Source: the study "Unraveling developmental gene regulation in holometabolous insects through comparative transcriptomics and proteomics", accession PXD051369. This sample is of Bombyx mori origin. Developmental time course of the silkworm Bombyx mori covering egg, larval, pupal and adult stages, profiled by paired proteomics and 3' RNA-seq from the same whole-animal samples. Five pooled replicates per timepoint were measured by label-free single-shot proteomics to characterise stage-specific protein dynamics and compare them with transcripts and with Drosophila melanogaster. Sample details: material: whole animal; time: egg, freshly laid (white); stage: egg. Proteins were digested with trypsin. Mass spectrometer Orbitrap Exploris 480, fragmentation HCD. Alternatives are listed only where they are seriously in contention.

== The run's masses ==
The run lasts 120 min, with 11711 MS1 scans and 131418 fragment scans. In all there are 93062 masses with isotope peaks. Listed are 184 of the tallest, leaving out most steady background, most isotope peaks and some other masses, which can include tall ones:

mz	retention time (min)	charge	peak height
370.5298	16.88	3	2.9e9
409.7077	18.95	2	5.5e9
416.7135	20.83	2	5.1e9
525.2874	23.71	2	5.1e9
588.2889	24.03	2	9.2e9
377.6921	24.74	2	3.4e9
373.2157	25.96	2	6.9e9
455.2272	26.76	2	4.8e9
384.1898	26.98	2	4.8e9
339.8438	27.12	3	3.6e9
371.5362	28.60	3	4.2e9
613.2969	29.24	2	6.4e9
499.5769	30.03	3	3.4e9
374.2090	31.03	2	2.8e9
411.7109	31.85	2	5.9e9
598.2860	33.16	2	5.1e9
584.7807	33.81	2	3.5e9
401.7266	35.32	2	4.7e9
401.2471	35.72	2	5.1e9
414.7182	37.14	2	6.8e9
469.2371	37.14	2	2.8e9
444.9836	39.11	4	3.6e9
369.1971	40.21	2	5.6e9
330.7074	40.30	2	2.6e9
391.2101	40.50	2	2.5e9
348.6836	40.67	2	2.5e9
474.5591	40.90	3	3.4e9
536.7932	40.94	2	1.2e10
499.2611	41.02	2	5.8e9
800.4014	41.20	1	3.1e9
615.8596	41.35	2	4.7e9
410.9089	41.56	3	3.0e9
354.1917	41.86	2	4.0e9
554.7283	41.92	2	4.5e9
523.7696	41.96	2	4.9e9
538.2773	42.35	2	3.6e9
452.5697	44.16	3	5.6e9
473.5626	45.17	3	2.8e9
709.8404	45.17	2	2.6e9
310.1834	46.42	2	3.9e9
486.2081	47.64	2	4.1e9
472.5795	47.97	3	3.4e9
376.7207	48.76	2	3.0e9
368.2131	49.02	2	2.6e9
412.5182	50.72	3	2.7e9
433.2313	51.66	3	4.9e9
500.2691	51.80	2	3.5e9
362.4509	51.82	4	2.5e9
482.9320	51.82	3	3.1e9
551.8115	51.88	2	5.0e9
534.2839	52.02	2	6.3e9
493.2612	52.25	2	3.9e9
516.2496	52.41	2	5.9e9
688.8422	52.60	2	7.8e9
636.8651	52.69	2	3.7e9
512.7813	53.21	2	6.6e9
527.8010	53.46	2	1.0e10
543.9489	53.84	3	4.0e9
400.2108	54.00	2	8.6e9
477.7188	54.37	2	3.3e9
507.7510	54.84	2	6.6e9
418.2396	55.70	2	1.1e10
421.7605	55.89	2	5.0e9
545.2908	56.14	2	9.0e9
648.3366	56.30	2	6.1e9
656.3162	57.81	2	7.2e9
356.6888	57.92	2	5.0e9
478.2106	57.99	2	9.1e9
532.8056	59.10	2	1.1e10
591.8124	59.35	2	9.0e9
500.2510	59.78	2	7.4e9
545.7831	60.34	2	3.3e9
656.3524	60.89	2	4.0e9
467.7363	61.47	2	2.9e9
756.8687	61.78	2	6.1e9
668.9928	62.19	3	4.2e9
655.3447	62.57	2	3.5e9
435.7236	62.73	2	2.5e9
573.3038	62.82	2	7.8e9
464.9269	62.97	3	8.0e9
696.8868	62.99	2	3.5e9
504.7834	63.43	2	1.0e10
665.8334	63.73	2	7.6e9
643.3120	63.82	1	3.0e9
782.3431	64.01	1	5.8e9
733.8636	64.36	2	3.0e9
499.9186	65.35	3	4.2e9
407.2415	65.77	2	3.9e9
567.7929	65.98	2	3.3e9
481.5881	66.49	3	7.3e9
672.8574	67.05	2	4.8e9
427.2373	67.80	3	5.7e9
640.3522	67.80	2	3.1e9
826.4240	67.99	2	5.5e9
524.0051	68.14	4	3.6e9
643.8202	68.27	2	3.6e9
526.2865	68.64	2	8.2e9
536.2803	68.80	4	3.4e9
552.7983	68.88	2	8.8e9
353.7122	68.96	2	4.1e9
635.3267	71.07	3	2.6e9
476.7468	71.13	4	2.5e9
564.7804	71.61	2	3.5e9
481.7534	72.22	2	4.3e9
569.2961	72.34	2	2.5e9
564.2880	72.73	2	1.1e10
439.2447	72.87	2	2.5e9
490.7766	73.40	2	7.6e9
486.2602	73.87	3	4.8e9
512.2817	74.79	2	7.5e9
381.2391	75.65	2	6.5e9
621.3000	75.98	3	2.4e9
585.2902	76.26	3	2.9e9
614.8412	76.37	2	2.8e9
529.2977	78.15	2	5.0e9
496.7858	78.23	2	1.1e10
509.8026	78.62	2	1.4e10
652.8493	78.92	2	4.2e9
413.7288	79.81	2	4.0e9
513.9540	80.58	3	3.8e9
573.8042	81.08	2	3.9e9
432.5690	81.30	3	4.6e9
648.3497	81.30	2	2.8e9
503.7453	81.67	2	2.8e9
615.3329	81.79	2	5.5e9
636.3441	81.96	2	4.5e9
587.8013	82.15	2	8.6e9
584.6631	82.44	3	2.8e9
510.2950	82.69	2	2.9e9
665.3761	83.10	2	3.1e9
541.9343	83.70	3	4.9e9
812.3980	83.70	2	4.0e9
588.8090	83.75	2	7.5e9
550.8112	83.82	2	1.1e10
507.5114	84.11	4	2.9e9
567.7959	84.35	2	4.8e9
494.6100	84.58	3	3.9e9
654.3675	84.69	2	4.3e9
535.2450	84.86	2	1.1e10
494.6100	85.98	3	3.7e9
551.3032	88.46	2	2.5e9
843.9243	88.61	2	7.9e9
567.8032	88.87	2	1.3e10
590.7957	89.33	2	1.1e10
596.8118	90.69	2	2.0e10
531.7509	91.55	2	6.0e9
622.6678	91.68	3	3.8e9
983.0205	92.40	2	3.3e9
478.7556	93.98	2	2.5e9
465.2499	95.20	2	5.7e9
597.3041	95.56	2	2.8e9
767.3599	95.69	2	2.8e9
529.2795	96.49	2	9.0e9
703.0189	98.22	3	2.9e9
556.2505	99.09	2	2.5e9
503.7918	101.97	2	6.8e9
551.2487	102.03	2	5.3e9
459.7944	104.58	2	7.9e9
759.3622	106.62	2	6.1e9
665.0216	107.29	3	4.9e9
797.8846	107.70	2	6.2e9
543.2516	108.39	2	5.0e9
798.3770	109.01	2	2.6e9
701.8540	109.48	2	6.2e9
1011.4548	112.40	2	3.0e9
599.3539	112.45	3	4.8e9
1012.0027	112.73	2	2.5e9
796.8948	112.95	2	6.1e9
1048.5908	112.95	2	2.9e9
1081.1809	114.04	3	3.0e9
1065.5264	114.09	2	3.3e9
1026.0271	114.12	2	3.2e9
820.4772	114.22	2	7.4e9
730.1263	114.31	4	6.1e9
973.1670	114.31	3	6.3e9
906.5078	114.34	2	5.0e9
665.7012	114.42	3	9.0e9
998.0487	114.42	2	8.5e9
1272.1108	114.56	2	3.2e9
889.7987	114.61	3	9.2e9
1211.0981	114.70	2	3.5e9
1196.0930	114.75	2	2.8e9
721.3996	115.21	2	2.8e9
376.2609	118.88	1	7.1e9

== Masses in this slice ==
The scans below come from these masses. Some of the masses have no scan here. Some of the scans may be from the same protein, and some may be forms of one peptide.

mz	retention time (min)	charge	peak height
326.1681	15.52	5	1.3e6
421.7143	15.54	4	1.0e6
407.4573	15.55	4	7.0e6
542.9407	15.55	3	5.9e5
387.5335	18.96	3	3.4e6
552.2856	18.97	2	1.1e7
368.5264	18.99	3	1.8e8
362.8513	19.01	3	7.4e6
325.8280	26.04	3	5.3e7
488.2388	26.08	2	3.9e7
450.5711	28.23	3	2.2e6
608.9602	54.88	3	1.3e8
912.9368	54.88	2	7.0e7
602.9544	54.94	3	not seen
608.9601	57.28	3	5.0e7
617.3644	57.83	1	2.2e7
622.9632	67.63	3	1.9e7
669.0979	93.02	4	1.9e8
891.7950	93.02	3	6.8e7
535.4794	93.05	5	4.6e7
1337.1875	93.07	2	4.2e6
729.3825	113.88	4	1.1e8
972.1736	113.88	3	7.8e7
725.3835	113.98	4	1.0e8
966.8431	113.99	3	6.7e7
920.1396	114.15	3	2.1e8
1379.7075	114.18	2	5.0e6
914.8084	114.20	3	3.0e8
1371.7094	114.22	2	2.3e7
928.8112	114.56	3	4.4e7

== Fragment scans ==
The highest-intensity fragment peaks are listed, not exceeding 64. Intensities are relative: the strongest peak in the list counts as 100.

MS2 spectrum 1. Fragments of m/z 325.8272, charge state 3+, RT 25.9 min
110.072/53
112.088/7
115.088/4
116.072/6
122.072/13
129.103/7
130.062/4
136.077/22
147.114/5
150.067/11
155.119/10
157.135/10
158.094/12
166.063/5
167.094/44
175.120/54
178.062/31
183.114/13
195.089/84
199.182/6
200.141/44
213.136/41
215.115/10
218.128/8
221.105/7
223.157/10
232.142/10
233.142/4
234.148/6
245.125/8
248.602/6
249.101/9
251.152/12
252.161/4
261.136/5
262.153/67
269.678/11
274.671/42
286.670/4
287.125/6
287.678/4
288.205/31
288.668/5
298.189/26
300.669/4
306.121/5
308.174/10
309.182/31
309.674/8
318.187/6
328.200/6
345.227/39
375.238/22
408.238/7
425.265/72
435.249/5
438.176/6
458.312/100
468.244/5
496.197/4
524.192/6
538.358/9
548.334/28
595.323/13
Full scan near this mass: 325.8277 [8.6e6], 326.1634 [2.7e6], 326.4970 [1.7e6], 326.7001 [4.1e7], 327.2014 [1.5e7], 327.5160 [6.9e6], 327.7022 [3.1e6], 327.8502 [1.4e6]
Interpreted peaks: [(110.072, "H immonium"), (112.088, "R-NH3 immonium"), (136.077, "Y immonium"), (158.094, "y1-NH3+"), (175.120, "y1+"), (245.125, "y2-NH3+"), (262.153, "y2+"), (375.238, "y3+"), (438.176, "b4+"), (595.323, "y5+")]
Interpretation: DQHGYISR, 99%

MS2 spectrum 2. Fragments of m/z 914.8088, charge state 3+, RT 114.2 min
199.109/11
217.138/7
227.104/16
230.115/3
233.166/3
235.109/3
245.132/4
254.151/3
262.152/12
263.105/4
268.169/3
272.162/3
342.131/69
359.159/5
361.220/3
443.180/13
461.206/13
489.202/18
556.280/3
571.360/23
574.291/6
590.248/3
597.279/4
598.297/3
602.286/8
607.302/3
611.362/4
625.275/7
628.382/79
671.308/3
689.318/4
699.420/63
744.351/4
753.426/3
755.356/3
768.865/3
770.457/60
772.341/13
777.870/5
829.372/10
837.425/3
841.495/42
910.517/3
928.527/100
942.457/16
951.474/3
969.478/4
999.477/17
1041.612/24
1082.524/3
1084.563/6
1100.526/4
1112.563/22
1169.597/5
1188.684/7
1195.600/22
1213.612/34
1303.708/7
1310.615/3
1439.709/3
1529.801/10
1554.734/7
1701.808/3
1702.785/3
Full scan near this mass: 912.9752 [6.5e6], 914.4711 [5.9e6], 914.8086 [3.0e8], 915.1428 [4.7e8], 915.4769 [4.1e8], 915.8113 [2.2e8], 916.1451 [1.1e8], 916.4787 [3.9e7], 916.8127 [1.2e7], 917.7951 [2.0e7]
Interpreted peaks: [(199.109, "TP internal"), (217.138, "a2+"), (227.104, "PE internal"), (230.115, "SAA internal"), (235.109, "DF-CO internal"), (245.132, "b2+"), (254.151, "GLT-H2O internal"), (262.152, "y2+"), (263.105, "DF internal"), (268.169, "GPL internal"), (272.162, "GLT internal"), (342.131, "PED internal"), (361.220, "y3+"), (443.180, "TPED internal"), (489.202, "PEDF internal"), (571.360, "y5+"), (602.286, "PEDFL internal"), (625.275, "b5+"), (628.382, "y6+"), (689.318, "PEDFLS internal"), (699.420, "y7+"), (753.426, "y8-NH3+"), (768.865, "b14-H2O++"), (770.457, "y8+"), (777.870, "b14++"), (829.372, "b7+"), (841.495, "y9+"), (910.517, "y10-H2O+"), (928.527, "y10+"), (942.457, "b8+"), (951.474, "b17++"), (999.477, "b9+"), (1041.612, "y11+"), (1084.563, "a10+"), (1112.563, "b10+"), (1188.684, "y12+"), (1195.600, "b11-H2O+"), (1213.612, "b11+"), (1303.708, "y13+"), (1439.709, "b13+"), (1529.801, "y15+"), (1554.734, "b14+"), (1701.808, "b15+")]
Interpretation: LMDQHFGLGLTPEDFLSAAAGPLVSR, 99%

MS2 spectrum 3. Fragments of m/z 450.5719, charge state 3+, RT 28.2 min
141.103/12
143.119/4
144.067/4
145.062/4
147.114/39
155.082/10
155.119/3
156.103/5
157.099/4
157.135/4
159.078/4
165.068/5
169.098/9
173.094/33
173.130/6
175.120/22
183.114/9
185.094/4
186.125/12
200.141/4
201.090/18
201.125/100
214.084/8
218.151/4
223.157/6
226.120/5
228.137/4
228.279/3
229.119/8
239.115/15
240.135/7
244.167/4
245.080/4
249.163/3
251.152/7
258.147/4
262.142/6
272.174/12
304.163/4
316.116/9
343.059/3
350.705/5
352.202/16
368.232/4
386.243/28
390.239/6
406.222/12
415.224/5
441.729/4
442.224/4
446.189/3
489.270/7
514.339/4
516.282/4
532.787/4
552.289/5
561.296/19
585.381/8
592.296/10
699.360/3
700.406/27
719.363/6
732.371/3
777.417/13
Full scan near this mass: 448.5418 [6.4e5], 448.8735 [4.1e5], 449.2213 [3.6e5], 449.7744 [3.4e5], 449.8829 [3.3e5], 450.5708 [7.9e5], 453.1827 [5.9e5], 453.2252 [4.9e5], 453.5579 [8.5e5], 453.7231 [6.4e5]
Interpreted peaks: [(147.114, "y1+"), (201.125, "a2+"), (229.119, "b2+"), (258.147, "a3+"), (262.142, "y2+"), (368.232, "SIK[+57.0215]-H2O internal"), (386.243, "SIK[+57.0215] internal"), (390.239, "y3+"), (446.189, "SDKD internal"), (489.270, "y8++"), (516.282, "K[+57.0215]SDK internal"), (532.787, "y9++"), (552.289, "y10-H2O++"), (561.296, "y10++"), (592.296, "y5+"), (777.417, "y6+")]
Interpretation: DLGSSIK[+57.0215]SDKDK, 75%

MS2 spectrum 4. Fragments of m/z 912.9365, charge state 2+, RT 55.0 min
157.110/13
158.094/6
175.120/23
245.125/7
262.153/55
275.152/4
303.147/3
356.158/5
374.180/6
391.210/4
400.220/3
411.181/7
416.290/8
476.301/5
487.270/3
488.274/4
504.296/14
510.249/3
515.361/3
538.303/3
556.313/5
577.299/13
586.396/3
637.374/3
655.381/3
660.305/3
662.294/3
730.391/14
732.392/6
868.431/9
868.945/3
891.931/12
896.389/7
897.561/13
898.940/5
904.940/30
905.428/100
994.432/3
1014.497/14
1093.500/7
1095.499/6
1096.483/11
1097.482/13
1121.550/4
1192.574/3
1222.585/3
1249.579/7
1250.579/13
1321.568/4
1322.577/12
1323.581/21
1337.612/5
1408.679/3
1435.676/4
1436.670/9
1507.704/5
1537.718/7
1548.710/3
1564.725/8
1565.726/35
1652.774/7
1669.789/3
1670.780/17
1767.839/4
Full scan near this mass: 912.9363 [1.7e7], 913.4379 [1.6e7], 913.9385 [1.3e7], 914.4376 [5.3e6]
Interpreted peaks: [(157.110, "y1-H2O+"), (158.094, "y1-NH3+"), (175.120, "y1+"), (245.125, "y2-NH3+"), (262.153, "y2+"), (303.147, "b2-NH3+"), (391.210, "b3+"), (476.301, "a4+"), (487.270, "b4-NH3+"), (504.296, "b4+"), (577.299, "y5+"), (730.391, "b6+"), (1321.568, "y12+")]
Interpretation: RYALPEGC[+57.0215]TAESVESR, 90%

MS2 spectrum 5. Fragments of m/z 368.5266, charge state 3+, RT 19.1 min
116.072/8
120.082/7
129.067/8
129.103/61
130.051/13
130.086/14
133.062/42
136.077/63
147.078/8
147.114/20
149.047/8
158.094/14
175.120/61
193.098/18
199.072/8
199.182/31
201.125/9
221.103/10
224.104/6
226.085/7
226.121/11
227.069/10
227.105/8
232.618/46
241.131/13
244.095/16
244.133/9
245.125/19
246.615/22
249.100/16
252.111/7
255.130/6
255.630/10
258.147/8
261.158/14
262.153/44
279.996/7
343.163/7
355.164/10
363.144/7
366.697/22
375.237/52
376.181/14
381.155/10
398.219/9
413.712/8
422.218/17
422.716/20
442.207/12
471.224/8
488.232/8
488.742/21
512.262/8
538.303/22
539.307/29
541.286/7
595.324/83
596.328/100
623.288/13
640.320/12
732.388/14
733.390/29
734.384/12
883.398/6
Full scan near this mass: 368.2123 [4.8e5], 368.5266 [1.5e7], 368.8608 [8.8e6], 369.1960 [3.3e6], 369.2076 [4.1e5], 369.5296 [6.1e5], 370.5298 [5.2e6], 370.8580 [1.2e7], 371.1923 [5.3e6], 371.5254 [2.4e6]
Against scan 1, this peptide measures about 128.10 Da heavier. Shared peaks include scan 1's y1+, y2+, y3+ and y5+.
Interpreted peaks: [(136.077, "Y immonium"), (158.094, "y1-NH3+"), (175.120, "y1+"), (226.121, "b2-H2O+"), (227.105, "b2-NH3+"), (244.133, "b2+"), (245.125, "y2-NH3+"), (246.615, "b4-NH3++"), (255.130, "b4++"), (262.153, "y2+"), (355.164, "b3-NH3+"), (366.697, "y6++"), (375.237, "y3+"), (381.155, "DQH internal"), (422.218, "y7-NH3++"), (538.303, "y4+"), (595.324, "y5+"), (732.388, "y6+")]
Interpretation: KDQHGYISR, 99%

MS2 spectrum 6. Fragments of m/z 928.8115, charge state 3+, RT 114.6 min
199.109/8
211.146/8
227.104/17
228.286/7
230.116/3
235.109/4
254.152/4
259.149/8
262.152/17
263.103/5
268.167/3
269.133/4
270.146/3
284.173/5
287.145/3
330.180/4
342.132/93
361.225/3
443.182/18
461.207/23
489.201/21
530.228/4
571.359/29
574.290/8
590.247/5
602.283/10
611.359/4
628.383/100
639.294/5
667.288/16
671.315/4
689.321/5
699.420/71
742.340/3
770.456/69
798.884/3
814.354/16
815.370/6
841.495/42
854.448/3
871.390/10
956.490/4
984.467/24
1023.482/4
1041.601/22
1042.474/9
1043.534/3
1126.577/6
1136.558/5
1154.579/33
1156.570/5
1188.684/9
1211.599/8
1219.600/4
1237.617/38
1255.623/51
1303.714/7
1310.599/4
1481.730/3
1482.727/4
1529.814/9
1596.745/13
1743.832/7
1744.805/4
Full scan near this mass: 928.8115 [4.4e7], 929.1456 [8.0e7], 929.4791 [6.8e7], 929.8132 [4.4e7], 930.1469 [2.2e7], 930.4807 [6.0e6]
Compared with scan 2, the neutral mass is about 42.01 Da heavier. The peaks in common include scan 2's y6+, y7+, y8+, y9+, y11+, y12+, y13+ and y15+. Shifted by that mass: that scan's b2+ to 287.145, b5+ to 667.288, b7+ to 871.390, b8+ to 984.467, b10+ to 1154.579.
Interpreted peaks: [(199.109, "TP internal"), (211.146, "PL internal"), (227.104, "PE internal"), (230.116, "SAA internal"), (235.109, "DF-CO internal"), (259.149, "a2+"), (262.152, "y2+"), (263.103, "DF internal"), (268.167, "GPL internal"), (269.133, "b2-H2O+"), (287.145, "b2+"), (342.132, "PED internal"), (361.225, "y3+"), (443.182, "TPED internal"), (489.201, "PEDF internal"), (530.228, "b4+"), (571.359, "y5+"), (602.283, "PEDFL internal"), (611.359, "y6-NH3+"), (628.383, "y6+"), (639.294, "a5+"), (667.288, "b5+"), (689.321, "PEDFLS internal"), (699.420, "y7+"), (770.456, "y8+"), (798.884, "b14++"), (814.354, "b6+"), (841.495, "y9+"), (871.390, "b7+"), (984.467, "b8+"), (1023.482, "b9-H2O+"), (1041.601, "y11+"), (1126.577, "a10+"), (1136.558, "b10-H2O+"), (1154.579, "b10+"), (1188.684, "y12+"), (1237.617, "b11-H2O+"), (1255.623, "b11+"), (1303.714, "y13+"), (1481.730, "b13+"), (1482.727, "b13+ iso1"), (1529.814, "y15+"), (1596.745, "b14+"), (1743.832, "b15+")]
Interpretation: [+26.0157]-LM[+15.9949]DQHFGLGLTPEDFLSAAAGPLVSR, 85%

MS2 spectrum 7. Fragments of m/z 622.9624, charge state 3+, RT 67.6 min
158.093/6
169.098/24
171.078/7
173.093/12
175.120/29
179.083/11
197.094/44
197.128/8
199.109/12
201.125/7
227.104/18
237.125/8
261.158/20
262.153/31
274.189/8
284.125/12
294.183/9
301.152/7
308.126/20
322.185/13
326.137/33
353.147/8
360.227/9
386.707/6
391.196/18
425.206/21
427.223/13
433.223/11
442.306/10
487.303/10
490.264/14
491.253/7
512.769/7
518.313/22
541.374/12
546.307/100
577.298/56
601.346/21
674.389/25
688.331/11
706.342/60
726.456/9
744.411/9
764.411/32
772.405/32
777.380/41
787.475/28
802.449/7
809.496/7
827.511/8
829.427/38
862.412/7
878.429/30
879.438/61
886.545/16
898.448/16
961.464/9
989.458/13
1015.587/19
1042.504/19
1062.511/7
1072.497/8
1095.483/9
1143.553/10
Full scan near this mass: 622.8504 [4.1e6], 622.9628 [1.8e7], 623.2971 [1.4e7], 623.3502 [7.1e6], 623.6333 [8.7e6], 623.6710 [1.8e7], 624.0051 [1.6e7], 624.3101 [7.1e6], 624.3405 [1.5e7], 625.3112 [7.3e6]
Relative to scan 4, this peptide measures about 42.01 Da heavier. The peaks in common include scan 4's y1+, y2+ and y5+. Shifted by that mass: that scan's b3+ to 433.223, b4+ to 546.307, b6+ to 772.405.
Interpreted peaks: [(158.093, "y1-NH3+"), (173.093, "TA internal"), (175.120, "y1+"), (199.109, "PE-CO internal"), (227.104, "PE internal"), (237.125, "y4-NH3++"), (262.153, "y2+"), (284.125, "PEG internal"), (322.185, "b5++"), (386.707, "b6++"), (391.196, "y3+"), (433.223, "b3+"), (490.264, "y4+"), (518.313, "a4+"), (546.307, "b4+"), (577.298, "y5+"), (688.331, "y6-H2O+"), (706.342, "y6+"), (744.411, "a6+"), (772.405, "b6+"), (777.380, "y7+"), (829.427, "b7+"), (878.429, "y8+"), (961.464, "a8+"), (989.458, "b8+"), (1072.497, "b9-H2O+"), (1095.483, "y10+")]
Interpretation: [+42.0106]-RYALPEGC[+57.0215]TAESVESR, 80%

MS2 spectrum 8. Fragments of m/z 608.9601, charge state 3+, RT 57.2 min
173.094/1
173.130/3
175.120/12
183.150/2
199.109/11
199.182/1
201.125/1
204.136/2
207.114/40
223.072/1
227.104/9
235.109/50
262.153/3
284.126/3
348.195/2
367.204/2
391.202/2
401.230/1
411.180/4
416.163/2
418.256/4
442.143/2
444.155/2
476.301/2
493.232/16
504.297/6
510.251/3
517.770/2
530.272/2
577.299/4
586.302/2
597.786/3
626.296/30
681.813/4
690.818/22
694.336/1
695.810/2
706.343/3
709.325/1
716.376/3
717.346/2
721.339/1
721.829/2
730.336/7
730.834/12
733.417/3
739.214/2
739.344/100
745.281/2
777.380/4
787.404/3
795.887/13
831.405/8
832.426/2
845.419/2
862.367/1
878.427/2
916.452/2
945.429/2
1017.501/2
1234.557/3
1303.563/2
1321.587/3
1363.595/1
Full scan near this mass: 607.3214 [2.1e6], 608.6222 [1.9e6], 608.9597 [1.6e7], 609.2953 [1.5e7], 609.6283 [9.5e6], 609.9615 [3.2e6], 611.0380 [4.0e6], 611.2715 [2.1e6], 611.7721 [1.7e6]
Interpreted peaks: -
Interpretation: no confident match

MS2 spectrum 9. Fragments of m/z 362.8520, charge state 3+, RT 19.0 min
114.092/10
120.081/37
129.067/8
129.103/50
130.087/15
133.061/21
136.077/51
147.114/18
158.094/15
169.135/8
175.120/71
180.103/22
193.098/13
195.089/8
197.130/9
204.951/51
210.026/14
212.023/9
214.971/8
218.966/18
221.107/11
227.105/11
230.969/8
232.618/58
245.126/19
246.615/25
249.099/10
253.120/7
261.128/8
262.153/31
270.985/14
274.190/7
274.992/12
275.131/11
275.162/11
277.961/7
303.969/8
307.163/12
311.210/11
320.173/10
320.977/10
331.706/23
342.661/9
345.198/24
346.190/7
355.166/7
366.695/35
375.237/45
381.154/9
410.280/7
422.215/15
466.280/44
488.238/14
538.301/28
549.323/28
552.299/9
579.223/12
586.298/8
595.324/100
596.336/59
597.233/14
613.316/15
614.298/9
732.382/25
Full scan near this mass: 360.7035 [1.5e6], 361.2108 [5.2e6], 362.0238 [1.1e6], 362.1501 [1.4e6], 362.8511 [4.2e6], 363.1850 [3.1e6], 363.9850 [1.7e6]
Compared with scan 5, this peptide measures about 17.02 Da lighter. The peaks in common include scan 5's y1+, y2+, y3+, y4+, y5+, y6+ and y6++. Moved by the same mass, divided by the ion's charge: that scan's b4++ to 246.615.
Interpreted peaks: [(136.077, "Y immonium"), (158.094, "y1-NH3+"), (175.120, "y1+"), (227.105, "b2-NH3+"), (245.126, "y2-NH3+"), (246.615, "b4++"), (262.153, "y2+"), (355.166, "b3+"), (366.695, "y6++"), (375.237, "y3+"), (422.215, "y7++"), (538.301, "y4+"), (595.324, "y5+"), (732.382, "y6+")]
Interpretation: KDQ[-17.0265]HGYISR, 75%

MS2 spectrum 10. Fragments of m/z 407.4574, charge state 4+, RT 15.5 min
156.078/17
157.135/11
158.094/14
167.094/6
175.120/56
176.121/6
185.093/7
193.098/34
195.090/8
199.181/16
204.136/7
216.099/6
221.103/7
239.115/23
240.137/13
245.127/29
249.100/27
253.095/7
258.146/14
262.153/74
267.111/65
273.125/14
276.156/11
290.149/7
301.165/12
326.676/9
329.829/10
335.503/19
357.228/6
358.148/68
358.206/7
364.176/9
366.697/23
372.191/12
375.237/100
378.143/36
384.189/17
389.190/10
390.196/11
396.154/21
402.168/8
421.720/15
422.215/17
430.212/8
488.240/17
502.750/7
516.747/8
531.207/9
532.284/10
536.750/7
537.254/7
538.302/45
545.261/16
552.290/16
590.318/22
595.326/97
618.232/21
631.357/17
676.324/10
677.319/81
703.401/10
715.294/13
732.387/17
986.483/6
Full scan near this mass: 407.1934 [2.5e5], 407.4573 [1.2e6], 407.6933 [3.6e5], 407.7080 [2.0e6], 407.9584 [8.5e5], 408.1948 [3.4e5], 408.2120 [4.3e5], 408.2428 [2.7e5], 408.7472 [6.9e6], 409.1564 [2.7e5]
Against scan 5, the neutral mass is about 523.24 Da heavier. Recurring here: that scan's y1+, y2+, y3+, y4+, y5+, y6+ and y6++. Moved by the same mass, divided by the ion's charge: scan 5's b4++ to 516.747 (b8++ here).
Interpreted peaks: [(158.094, "y1-NH3+"), (167.094, "HG-CO internal"), (175.120, "y1+"), (195.090, "HG internal"), (239.115, "a2+"), (240.137, "EK-H2O internal"), (245.127, "y2-NH3+"), (249.100, "b2-H2O+"), (258.146, "EK internal"), (262.153, "y2+"), (267.111, "b2+"), (326.676, "b5++"), (357.228, "y3-H2O+"), (358.206, "y3-NH3+"), (366.697, "y6++"), (372.191, "KDQ internal"), (375.237, "y3+"), (378.143, "b3-H2O+"), (384.189, "b6++"), (396.154, "b3+"), (421.720, "y7-H2O++"), (422.215, "y7-NH3++"), (488.240, "y8++"), (516.747, "b8++"), (536.750, "b9-NH3++"), (537.254, "b9-NH3++ iso1"), (538.302, "y4+"), (545.261, "b9++"), (552.290, "y9++"), (595.326, "y5+"), (732.387, "y6+")]
Interpretation: HEEKKDQHGYISR, 99%

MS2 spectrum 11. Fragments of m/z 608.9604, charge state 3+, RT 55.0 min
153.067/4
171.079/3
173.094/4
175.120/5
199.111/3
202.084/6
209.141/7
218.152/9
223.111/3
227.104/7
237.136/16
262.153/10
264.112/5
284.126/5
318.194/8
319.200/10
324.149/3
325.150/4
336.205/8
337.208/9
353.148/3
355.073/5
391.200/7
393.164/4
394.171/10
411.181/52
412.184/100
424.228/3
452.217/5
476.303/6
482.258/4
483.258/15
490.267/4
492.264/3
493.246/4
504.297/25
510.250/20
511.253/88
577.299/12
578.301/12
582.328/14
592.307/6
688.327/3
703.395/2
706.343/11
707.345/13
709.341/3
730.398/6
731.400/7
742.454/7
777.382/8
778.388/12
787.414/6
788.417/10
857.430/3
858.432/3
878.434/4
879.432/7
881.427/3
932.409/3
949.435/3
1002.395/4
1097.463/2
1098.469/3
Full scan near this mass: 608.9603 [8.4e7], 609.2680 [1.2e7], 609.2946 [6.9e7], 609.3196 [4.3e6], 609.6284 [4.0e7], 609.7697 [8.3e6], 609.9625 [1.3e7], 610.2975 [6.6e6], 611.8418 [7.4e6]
The same neutral mass as scan 4, in a different charge state and at about the same time. The peaks in common include that scan's b4+, b6+, y1+, y2+ and y5+.
Interpreted peaks: [(175.120, "y1+"), (262.153, "y2+"), (391.200, "y3+"), (476.303, "a4+"), (490.267, "y4+"), (504.297, "b4+"), (577.299, "y5+"), (688.327, "y6-H2O+"), (706.343, "y6+"), (730.398, "b6+"), (777.382, "y7+"), (787.414, "b7+"), (878.434, "y8+")]
Interpretation: RYALPEGC[+57.0215]TAESVESR, 99%

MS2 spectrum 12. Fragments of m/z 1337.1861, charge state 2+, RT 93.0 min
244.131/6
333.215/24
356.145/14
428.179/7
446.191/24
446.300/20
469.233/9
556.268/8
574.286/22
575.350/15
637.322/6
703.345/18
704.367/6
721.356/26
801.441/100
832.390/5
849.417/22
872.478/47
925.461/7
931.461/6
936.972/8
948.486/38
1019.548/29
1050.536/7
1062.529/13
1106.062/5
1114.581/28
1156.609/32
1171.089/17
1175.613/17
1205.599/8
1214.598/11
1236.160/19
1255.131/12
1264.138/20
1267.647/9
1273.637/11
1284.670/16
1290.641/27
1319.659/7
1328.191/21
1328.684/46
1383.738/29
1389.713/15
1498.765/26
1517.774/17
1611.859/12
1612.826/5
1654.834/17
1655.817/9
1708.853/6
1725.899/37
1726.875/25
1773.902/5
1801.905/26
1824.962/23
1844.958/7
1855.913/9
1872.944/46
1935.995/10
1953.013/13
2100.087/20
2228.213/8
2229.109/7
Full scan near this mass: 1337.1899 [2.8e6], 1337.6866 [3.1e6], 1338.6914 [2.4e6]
Interpreted peaks: [(244.131, "DK internal"), (333.215, "y3+"), (356.145, "PEE internal"), (428.179, "b4-H2O+"), (446.191, "b4+"), (446.300, "y4+"), (469.233, "PEEI internal"), (556.268, "PEEIS internal"), (574.286, "b5+"), (575.350, "y5+"), (703.345, "b6-H2O+"), (721.356, "b6+"), (801.441, "y7+"), (832.390, "b7-NH3+"), (849.417, "b7+"), (872.478, "y8+"), (931.461, "b8-NH3+"), (936.972, "b16++"), (948.486, "b8+"), (1019.548, "y9+"), (1062.529, "b9+"), (1156.609, "y10+"), (1171.089, "b20++"), (1175.613, "b10+"), (1205.599, "b21-H2O++"), (1214.598, "b21++"), (1236.160, "y21++"), (1255.131, "b22-H2O++"), (1264.138, "b22++"), (1267.647, "y11-NH3+"), (1284.670, "y11+"), (1290.641, "b11+"), (1328.191, "precursor-H2O++"), (1328.684, "precursor-NH3++"), (1383.738, "y12+"), (1389.713, "b12+"), (1498.765, "y13+"), (1517.774, "b13+"), (1611.859, "y14+"), (1654.834, "b14+"), (1708.853, "y15-NH3+"), (1725.899, "y15+"), (1773.902, "a15+"), (1801.905, "b15+"), (1824.962, "y16+"), (1855.913, "b16-NH3+"), (1872.944, "b16+"), (1935.995, "y17-NH3+"), (1953.013, "y17+"), (2100.087, "y18+")]
Interpretation: SDKDKFQVNLDVQHFAPEEISVK, 99%

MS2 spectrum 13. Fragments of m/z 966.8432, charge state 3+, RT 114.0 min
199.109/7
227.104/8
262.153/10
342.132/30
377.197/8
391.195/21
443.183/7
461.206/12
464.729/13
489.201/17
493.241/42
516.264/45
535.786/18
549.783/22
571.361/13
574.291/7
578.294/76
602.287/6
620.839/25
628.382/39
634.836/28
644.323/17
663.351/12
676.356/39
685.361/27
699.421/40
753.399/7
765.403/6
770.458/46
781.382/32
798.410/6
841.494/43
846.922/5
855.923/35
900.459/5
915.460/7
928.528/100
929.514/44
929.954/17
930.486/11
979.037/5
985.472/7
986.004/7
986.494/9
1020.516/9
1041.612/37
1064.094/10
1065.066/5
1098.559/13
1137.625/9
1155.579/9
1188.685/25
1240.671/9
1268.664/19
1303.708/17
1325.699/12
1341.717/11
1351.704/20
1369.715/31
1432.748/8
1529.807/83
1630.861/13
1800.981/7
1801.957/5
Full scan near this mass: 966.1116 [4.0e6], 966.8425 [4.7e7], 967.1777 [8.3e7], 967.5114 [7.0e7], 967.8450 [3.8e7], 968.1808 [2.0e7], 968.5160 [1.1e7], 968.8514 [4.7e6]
Against scan 2, the neutral mass is about 156.10 Da heavier. Shared peaks include that scan's y7+, y8+, y9+, y10+, y11+, y12+, y13+ and y15+. Moved by the same mass: scan 2's b5+ to 781.382 (b6+ here), b7+ to 985.472 (b8+ here), b8+ to 1098.559 (b9+ here), b9+ to 1155.579 (b10+ here), b10+ to 1268.664 (b11+ here).
Interpreted peaks: [(199.109, "TP internal"), (227.104, "PE internal"), (262.153, "y2+"), (342.132, "PED internal"), (391.195, "b6++"), (443.183, "TPED internal"), (464.729, "b7++"), (489.201, "PEDF internal"), (493.241, "b8++"), (516.264, "b4+"), (549.783, "b9++"), (571.361, "y5+"), (578.294, "b10++"), (602.287, "PEDFL internal"), (628.382, "y6+"), (634.836, "b11++"), (644.323, "b5+"), (676.356, "b12-H2O++"), (685.361, "b12++"), (699.421, "y7+"), (765.403, "y15++"), (770.458, "y8+"), (781.382, "b6+"), (798.410, "b14++"), (841.494, "y9+"), (846.922, "b15-H2O++"), (855.923, "b15++"), (928.528, "y10+"), (985.472, "b8+"), (986.004, "b17++"), (1020.516, "b18-H2O++"), (1041.612, "y11+"), (1098.559, "b9+"), (1155.579, "b10+"), (1188.685, "y12+"), (1240.671, "a11+"), (1268.664, "b11+"), (1303.708, "y13+"), (1341.717, "a12+"), (1351.704, "b12-H2O+"), (1369.715, "b12+"), (1432.748, "y14+"), (1529.807, "y15+"), (1630.861, "y16+")]
Interpretation: RLMDQHFGLGLTPEDFLSAAAGPLVSR, 99%

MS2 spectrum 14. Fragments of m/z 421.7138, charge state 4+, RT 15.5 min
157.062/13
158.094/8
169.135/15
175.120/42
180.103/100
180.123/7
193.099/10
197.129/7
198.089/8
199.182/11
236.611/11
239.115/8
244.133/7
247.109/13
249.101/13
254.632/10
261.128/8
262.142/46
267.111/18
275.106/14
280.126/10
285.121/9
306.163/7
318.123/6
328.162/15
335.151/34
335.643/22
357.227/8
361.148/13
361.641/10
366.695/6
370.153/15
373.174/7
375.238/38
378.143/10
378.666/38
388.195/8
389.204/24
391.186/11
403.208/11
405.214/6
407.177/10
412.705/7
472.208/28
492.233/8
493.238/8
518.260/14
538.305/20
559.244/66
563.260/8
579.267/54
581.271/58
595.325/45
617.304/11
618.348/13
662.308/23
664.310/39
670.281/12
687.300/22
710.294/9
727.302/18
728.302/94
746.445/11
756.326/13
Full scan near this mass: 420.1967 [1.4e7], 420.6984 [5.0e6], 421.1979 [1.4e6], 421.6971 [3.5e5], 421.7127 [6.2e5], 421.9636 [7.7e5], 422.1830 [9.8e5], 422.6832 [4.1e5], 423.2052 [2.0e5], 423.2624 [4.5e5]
Interpreted peaks: [(158.094, "y1-NH3+"), (175.120, "y1+"), (239.115, "a2+"), (249.101, "b2-H2O+"), (267.111, "b2+"), (357.227, "y3-H2O+"), (366.695, "y6++"), (375.238, "y3+"), (378.143, "b3-H2O+"), (412.705, "b6++"), (538.305, "y4+"), (563.260, "b4-H2O+"), (581.271, "b4+"), (595.325, "y5+")]
Interpretation: HEEK[+57.0215]KDQHGYISR, 50%; HEEKK[+57.0215]DQHGYISR, 20%
The peaks do not settle the modification site.

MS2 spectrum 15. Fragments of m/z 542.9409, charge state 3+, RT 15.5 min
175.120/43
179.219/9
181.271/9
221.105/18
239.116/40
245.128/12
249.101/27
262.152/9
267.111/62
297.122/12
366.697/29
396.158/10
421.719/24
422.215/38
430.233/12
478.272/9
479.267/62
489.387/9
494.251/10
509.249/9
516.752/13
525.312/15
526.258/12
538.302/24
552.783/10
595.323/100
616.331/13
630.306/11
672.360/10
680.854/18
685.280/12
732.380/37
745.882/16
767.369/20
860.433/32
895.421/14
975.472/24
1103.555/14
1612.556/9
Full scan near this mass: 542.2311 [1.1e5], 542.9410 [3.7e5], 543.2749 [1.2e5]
Same neutral mass as scan 10, at another charge and at about the same time. Shared peaks include scan 10's b3+, b8++, y1+, y2+, y4+, y5+, y6+ and y6++.
Interpreted peaks: [(175.120, "y1+"), (239.116, "a2+"), (245.128, "y2-NH3+"), (249.101, "b2-H2O+"), (262.152, "y2+"), (267.111, "b2+"), (366.697, "y6++"), (396.158, "b3+"), (421.719, "y7-H2O++"), (422.215, "y7-NH3++"), (509.249, "KDQH internal"), (516.752, "b8++"), (538.302, "y4+"), (595.323, "y5+"), (616.331, "y10++"), (680.854, "y11++"), (732.380, "y6+"), (767.369, "b6+"), (860.433, "y7+"), (895.421, "b7+"), (975.472, "y8+"), (1103.555, "y9+")]
Interpretation: HEEKKDQHGYISR, 99%

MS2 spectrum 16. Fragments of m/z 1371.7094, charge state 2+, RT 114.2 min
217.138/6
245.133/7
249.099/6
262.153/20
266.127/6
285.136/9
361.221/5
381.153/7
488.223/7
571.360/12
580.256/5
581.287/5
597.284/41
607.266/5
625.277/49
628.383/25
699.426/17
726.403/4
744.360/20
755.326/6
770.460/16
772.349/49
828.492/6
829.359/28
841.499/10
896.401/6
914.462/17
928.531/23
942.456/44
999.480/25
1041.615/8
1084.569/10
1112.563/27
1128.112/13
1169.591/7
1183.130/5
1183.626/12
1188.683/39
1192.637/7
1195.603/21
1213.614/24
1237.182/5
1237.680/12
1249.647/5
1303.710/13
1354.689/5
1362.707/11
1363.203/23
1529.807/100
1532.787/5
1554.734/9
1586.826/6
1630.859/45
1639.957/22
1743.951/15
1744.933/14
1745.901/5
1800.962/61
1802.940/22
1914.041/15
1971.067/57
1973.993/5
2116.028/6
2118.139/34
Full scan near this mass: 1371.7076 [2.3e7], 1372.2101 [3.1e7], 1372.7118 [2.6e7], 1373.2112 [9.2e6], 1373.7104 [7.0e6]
The same neutral mass as scan 2, at another charge and at about the same time. The peaks in common include scan 2's y7+, y8+, y9+, y10+, y11+, y12+, y13+ and y15+.
Interpreted peaks: [(217.138, "a2+"), (245.133, "b2+"), (262.153, "y2+"), (266.127, "QH internal"), (285.136, "HF internal"), (361.221, "y3+"), (381.153, "DQH internal"), (488.223, "b4+"), (571.360, "y5+"), (597.284, "a5+"), (607.266, "b5-H2O+"), (625.277, "b5+"), (628.383, "y6+"), (699.426, "y7+"), (744.360, "a6+"), (755.326, "b6-NH3+"), (770.460, "y8+"), (772.349, "b6+"), (841.499, "y9+"), (914.462, "a8+"), (928.531, "y10+"), (942.456, "b8+"), (999.480, "b9+"), (1041.615, "y11+"), (1084.569, "a10+"), (1112.563, "b10+"), (1128.112, "y22++"), (1183.130, "y23-H2O++"), (1183.626, "y23-NH3++"), (1188.683, "y12+"), (1195.603, "b11-H2O+"), (1213.614, "b11+"), (1249.647, "y24++"), (1303.710, "y13+"), (1362.707, "precursor-H2O++"), (1363.203, "precursor-NH3++"), (1529.807, "y15+"), (1554.734, "b14+"), (1630.859, "y16+"), (1743.951, "y17+"), (1800.962, "y18+"), (1914.041, "y19+"), (1971.067, "y20+"), (2118.139, "y21+")]
Interpretation: LMDQHFGLGLTPEDFLSAAAGPLVSR, 99%

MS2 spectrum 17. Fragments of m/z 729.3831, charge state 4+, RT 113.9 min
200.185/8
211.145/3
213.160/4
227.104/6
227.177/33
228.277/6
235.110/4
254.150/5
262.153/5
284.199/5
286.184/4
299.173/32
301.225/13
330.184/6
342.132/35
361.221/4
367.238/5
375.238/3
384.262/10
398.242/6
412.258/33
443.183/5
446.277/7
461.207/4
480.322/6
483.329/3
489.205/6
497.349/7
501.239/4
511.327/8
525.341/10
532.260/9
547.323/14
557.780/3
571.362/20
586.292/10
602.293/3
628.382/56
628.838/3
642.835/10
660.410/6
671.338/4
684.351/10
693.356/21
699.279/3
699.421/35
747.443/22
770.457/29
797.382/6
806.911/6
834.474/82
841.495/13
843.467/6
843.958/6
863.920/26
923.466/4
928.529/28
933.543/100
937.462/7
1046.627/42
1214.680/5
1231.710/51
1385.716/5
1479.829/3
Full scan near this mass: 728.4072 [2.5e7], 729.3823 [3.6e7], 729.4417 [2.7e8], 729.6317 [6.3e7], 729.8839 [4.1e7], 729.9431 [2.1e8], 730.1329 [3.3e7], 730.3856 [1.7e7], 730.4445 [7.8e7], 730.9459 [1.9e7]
Compared with scan 13, the neutral mass is about 16.00 Da heavier. Recurring here: scan 13's y2+, y5+, y6+, y7+, y8+, y9+ and y10+. Shifted by that mass, divided by the ion's charge: scan 13's b4+ to 532.260, b6+ to 797.382, b8++ to 501.239, b9++ to 557.780, b10++ to 586.292.
Interpreted peaks: [(262.153, "y2+"), (286.184, "y5++"), (342.132, "PED internal"), (361.221, "y3+"), (367.238, "GPLV internal"), (443.183, "TPED internal"), (489.205, "PEDF internal"), (501.239, "b8++"), (532.260, "b4+"), (557.780, "b9++"), (571.362, "y5+"), (586.292, "b10++"), (628.382, "y6+"), (642.835, "b11++"), (684.351, "b12-H2O++"), (693.356, "b12++"), (699.421, "y7+"), (770.457, "y8+"), (797.382, "b6+"), (841.495, "y9+"), (863.920, "b15++"), (928.529, "y10+"), (937.462, "b16++"), (1385.716, "b12+")]
Interpretation: RLM[+15.9949]DQHFGLGLTPEDFLSAAAGPLVSR, 99%
Probably mixed in: LIGQIVSSITASLR, charge 2, m/z 729.44; its peaks: b2+ 227.177, b3+ 284.199, y3+ 375.238, b4+ 412.258, y4+ 446.277, b5+ 525.341, y5+ 547.323, y6+ 660.410, y7+ 747.443, y8+ 834.474, y9+ 933.543, y10+ 1046.627, y12+ 1231.710

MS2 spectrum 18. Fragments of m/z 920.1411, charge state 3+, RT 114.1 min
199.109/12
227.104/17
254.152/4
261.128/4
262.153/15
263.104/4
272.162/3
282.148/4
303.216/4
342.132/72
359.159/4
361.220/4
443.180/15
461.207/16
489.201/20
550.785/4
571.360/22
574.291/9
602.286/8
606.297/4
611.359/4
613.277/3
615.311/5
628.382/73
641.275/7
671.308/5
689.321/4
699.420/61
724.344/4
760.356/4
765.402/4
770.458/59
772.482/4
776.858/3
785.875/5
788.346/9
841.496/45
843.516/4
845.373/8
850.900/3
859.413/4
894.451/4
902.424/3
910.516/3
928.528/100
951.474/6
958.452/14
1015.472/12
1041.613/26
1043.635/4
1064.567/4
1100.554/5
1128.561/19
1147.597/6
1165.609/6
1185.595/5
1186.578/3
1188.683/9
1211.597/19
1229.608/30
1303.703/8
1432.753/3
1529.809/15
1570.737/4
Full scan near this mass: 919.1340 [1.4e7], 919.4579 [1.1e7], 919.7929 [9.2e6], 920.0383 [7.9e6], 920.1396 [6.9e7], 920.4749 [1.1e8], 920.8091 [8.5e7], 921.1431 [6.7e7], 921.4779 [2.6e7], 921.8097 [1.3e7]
Compared with scan 2, the neutral mass is about 16.00 Da heavier. The peaks in common include that scan's y7+, y8+, y9+, y10+, y11+, y12+, y13+ and y15+. Moved by the same mass: scan 2's b2+ to 261.128, b5+ to 641.275, b7+ to 845.373, b8+ to 958.452, b9+ to 1015.472.
Interpreted peaks: [(199.109, "TP internal"), (227.104, "PE internal"), (254.152, "GLT-H2O internal"), (261.128, "b2+"), (262.153, "y2+"), (263.104, "DF internal"), (272.162, "GLT internal"), (342.132, "PED internal"), (361.220, "y3+"), (443.180, "TPED internal"), (489.201, "PEDF internal"), (571.360, "y5+"), (602.286, "PEDFL internal"), (606.297, "b11-H2O++"), (611.359, "y6-NH3+"), (613.277, "a5+"), (615.311, "b11++"), (628.382, "y6+"), (641.275, "b5+"), (689.321, "PEDFLS internal"), (699.420, "y7+"), (724.344, "b6-CH4SO+"), (760.356, "a6+"), (765.402, "y15++"), (770.458, "y8+"), (776.858, "b14-H2O++"), (785.875, "b14++"), (788.346, "b6+"), (841.496, "y9+"), (845.373, "b7+"), (859.413, "b15++"), (894.451, "b8-CH4SO+"), (910.516, "y10-H2O+"), (928.528, "y10+"), (951.474, "b9-CH4SO+"), (958.452, "b8+"), (1015.472, "b9+"), (1041.613, "y11+"), (1064.567, "b10-CH4SO+"), (1128.561, "b10+"), (1165.609, "b11-CH4SO+"), (1188.683, "y12+"), (1211.597, "b11-H2O+"), (1229.608, "b11+"), (1303.703, "y13+"), (1432.753, "y14+"), (1529.809, "y15+"), (1570.737, "b14+")]
Interpretation: LM[+15.9949]DQHFGLGLTPEDFLSAAAGPLVSR, 99%

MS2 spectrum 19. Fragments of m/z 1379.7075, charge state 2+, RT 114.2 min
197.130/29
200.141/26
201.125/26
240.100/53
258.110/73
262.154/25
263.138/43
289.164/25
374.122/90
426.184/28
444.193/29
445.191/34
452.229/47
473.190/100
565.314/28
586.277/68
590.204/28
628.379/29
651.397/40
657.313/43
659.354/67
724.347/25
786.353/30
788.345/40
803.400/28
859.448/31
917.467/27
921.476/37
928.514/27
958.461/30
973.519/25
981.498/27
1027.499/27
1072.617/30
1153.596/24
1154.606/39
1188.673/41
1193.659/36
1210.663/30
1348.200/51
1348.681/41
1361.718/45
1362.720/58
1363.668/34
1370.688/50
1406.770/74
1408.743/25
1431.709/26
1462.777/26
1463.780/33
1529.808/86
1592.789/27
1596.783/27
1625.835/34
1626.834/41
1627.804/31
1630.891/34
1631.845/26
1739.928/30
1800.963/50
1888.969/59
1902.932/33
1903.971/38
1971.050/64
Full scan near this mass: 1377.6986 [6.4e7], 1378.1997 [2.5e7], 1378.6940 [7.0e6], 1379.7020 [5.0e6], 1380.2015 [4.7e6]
The same neutral mass as scan 18, in a different charge state and at about the same time. Recurring here: scan 18's b6+, b8+, y2+, y6+, y10+, y12+ and y15+.
Interpreted peaks: [(197.130, "b2-CH4SO+"), (262.154, "y2+"), (628.379, "y6+"), (724.347, "b6-CH4SO+"), (788.345, "b6+"), (928.514, "y10+"), (958.461, "b8+"), (1188.673, "y12+"), (1370.688, "precursor-H2O++"), (1529.808, "y15+"), (1800.963, "y18+"), (1971.050, "y20+")]
Interpretation: LM[+15.9949]DQHFGLGLTPEDFLSAAAGPLVSR, 90%

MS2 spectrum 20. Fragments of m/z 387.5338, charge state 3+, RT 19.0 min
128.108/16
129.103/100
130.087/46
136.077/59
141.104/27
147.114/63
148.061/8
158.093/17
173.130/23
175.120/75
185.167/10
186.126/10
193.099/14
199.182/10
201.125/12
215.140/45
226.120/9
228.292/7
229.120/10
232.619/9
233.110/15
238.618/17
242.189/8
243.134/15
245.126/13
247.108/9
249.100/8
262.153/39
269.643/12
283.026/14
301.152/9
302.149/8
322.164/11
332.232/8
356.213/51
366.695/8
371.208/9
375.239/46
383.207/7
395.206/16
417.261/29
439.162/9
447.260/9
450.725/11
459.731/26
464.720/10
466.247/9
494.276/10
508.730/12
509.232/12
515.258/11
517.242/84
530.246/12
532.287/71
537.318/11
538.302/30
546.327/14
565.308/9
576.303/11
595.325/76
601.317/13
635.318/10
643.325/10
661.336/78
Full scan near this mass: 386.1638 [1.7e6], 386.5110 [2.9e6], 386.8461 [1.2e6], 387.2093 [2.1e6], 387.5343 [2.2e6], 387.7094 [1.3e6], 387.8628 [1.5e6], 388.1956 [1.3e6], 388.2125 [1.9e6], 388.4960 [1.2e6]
Against scan 5, the neutral mass is about 57.02 Da heavier. Shared peaks include scan 5's y1+, y2+, y3+, y4+ and y5+. Shifted by that mass, divided by the ion's charge: scan 5's y6++ to 395.206.
Interpreted peaks: [(136.077, "Y immonium"), (158.093, "y1-NH3+"), (175.120, "y1+"), (226.120, "b2-H2O+"), (245.126, "y2-NH3+"), (262.153, "y2+"), (375.239, "y3+"), (395.206, "y6++"), (450.725, "y7-NH3++"), (538.302, "y4+"), (595.325, "y5+")]
Interpretation: KDQH[+57.0215]GYISR, 60%; K[+57.0215]DQHGYISR, 20%; KD[+57.0215]QHGYISR, 10%
The peaks do not settle the modification site.

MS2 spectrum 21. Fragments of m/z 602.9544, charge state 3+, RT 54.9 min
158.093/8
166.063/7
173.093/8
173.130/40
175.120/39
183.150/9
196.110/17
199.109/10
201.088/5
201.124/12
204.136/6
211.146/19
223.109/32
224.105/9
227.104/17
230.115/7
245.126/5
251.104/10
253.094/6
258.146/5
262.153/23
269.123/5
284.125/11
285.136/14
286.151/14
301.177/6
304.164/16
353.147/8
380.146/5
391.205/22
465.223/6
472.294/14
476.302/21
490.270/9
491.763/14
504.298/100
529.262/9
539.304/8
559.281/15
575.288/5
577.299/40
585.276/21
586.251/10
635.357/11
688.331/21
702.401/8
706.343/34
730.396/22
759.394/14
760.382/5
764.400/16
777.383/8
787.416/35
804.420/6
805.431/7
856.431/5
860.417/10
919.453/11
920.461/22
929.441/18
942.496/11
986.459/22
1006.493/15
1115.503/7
Against scan 4, this peptide measures about 18.02 Da lighter. The peaks in common include scan 4's b4+, b6+, y1+, y2+ and y5+.
Interpreted peaks: [(158.093, "y1-NH3+"), (173.093, "AE-CO internal"), (175.120, "y1+"), (183.150, "LP-CO internal"), (196.110, "b3++"), (199.109, "PE-CO internal"), (201.088, "AE internal"), (211.146, "LP internal"), (227.104, "PE internal"), (245.126, "y2-NH3+"), (262.153, "y2+"), (284.125, "PEG internal"), (301.177, "b5++"), (465.223, "b8-H2O++"), (476.302, "a4+"), (490.270, "y4+"), (504.298, "b4+"), (577.299, "y5+"), (688.331, "y6-H2O+"), (702.401, "a6+"), (706.343, "y6+"), (730.396, "b6+"), (777.383, "y7+"), (787.416, "b7+"), (860.417, "y8+"), (929.441, "b8-H2O+")]
Interpretation: RYALPEGC[+57.0215]T[-18.0106]AESVESR, 85%

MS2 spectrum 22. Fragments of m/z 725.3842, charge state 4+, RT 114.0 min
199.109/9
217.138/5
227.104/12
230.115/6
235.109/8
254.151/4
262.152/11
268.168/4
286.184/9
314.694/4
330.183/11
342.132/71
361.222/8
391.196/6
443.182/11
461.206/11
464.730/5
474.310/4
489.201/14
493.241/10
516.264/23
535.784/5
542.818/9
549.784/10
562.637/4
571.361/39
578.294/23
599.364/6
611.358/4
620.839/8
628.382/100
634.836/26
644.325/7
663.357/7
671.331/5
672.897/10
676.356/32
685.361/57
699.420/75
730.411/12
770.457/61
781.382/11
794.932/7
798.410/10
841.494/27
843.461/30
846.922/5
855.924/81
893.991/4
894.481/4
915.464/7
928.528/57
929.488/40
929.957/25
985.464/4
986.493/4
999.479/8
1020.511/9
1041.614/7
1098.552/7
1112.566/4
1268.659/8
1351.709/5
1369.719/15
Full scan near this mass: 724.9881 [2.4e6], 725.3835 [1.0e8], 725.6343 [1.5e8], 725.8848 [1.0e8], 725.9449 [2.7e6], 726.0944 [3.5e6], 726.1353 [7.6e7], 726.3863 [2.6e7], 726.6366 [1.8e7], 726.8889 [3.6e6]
Same neutral mass as scan 13, in a different charge state and at about the same time. Shared peaks include scan 13's y2+, y5+, y6+, y7+, y8+, y9+, y10+ and y11+.
Interpreted peaks: [(199.109, "TP internal"), (227.104, "PE internal"), (230.115, "SAA internal"), (262.152, "y2+"), (268.168, "GPL internal"), (286.184, "y5++"), (314.694, "y6++"), (342.132, "PED internal"), (361.222, "y3+"), (391.196, "b6++"), (443.182, "TPED internal"), (464.730, "b7++"), (474.310, "y4+"), (489.201, "PEDF internal"), (493.241, "b8++"), (516.264, "b4+"), (549.784, "b9++"), (571.361, "y5+"), (578.294, "b10++"), (611.358, "y6-NH3+"), (628.382, "y6+"), (634.836, "b11++"), (644.325, "b5+"), (676.356, "b12-H2O++"), (685.361, "b12++"), (699.420, "y7+"), (770.457, "y8+"), (781.382, "b6+"), (798.410, "b14++"), (841.494, "y9+"), (846.922, "b15-H2O++"), (855.924, "b15++"), (928.528, "y10+"), (1020.511, "b18-H2O++"), (1041.614, "y11+"), (1098.552, "b9+"), (1268.659, "b11+"), (1351.709, "b12-H2O+"), (1369.719, "b12+")]
Interpretation: RLMDQHFGLGLTPEDFLSAAAGPLVSR, 99%

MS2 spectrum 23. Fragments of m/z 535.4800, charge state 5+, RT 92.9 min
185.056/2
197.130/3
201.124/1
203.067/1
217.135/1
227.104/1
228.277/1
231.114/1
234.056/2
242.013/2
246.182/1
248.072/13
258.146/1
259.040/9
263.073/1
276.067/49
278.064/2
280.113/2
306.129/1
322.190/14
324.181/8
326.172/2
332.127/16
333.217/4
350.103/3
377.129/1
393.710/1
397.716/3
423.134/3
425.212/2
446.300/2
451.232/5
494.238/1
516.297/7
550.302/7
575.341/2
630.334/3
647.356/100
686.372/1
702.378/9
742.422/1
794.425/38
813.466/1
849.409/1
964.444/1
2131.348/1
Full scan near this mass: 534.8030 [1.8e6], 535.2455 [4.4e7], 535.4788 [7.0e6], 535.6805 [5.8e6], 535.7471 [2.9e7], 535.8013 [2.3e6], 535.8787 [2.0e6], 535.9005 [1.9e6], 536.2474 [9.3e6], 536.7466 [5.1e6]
Same neutral mass as scan 12, at another charge and at about the same time. Shared peaks include scan 12's b7+, y3+, y4+ and y5+.
Interpreted peaks: [(185.056, "b2-H2O+"), (203.067, "b2+"), (246.182, "y2+"), (333.217, "y3+"), (425.212, "b7++"), (446.300, "y4+"), (575.341, "y5+"), (686.372, "y6-H2O+"), (849.409, "b7+")]
Interpretation: SDKDKFQVNLDVQHFAPEEISVK, 90%
Probably mixed in: DC[+57.0215]FPVEFR, charge 2, m/z 535.24; its peaks: b2+ 276.067, y2+ 322.190, b3+ 423.134, y3+ 451.232, y4+ 550.302, y5+ 647.356, y6+ 794.425

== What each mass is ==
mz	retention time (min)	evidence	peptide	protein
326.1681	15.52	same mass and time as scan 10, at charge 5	HEEKKDQHGYISR	Hsp19.9
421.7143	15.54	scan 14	HEEK[+57.0215]KDQHGYISR (only a guess)	Hsp19.9, if the peptide is right
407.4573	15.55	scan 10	HEEKKDQHGYISR	Hsp19.9
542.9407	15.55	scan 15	HEEKKDQHGYISR	Hsp19.9
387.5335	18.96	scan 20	KDQH[+57.0215]GYISR (site uncertain)	Hsp19.9
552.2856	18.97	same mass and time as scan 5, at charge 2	KDQHGYISR	Hsp19.9
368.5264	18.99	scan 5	KDQHGYISR	Hsp19.9
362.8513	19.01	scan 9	KDQ[-17.0265]HGYISR (uncertain)	Hsp19.9, if the peptide is right
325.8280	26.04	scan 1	DQHGYISR	Hsp19.9
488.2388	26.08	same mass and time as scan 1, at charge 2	DQHGYISR	Hsp19.9
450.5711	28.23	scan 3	DLGSSIK[+57.0215]SDKDK (uncertain)	Hsp19.9, if the peptide is right
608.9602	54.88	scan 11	RYALPEGC[+57.0215]TAESVESR	Hsp19.9
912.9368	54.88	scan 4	RYALPEGC[+57.0215]TAESVESR	Hsp19.9
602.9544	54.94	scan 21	RYALPEGC[+57.0215]T[-18.0106]AESVESR	Hsp19.9
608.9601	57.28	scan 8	unknown	-
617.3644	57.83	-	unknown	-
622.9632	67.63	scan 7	[+42.0106]-RYALPEGC[+57.0215]TAESVESR (uncertain)	Hsp19.9, if the peptide is right
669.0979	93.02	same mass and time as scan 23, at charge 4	SDKDKFQVNLDVQHFAPEEISVK	Hsp19.9
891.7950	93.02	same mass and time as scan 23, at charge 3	SDKDKFQVNLDVQHFAPEEISVK	Hsp19.9
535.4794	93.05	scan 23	SDKDKFQVNLDVQHFAPEEISVK	Hsp19.9
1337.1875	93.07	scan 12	SDKDKFQVNLDVQHFAPEEISVK	Hsp19.9
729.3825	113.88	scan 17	RLM[+15.9949]DQHFGLGLTPEDFLSAAAGPLVSR	Hsp19.9
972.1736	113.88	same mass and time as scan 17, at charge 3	RLM[+15.9949]DQHFGLGLTPEDFLSAAAGPLVSR	Hsp19.9
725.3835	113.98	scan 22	RLMDQHFGLGLTPEDFLSAAAGPLVSR	Hsp19.9
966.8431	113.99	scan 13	RLMDQHFGLGLTPEDFLSAAAGPLVSR	Hsp19.9
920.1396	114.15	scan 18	LM[+15.9949]DQHFGLGLTPEDFLSAAAGPLVSR	Hsp19.9
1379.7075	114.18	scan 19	LM[+15.9949]DQHFGLGLTPEDFLSAAAGPLVSR	Hsp19.9
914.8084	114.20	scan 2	LMDQHFGLGLTPEDFLSAAAGPLVSR	Hsp19.9
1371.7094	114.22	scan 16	LMDQHFGLGLTPEDFLSAAAGPLVSR	Hsp19.9
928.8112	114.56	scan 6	[+26.0157]-LM[+15.9949]DQHFGLGLTPEDFLSAAAGPLVSR	Hsp19.9

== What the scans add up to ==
- Scans 1, 2, 4, 5, 6, 10, 11, 12, 13, 15, 16, 17, 18, 19, 20, 21, 22 and 23: 7 peptides of Heat shock protein hsp 19.9 (Hsp19.9, Q5R1P7). These scans cover residues 17-43, 65-87, 99-111 and 116-131 of its 177 residues. Scans 3, 7, 9 and 14 may belong here too.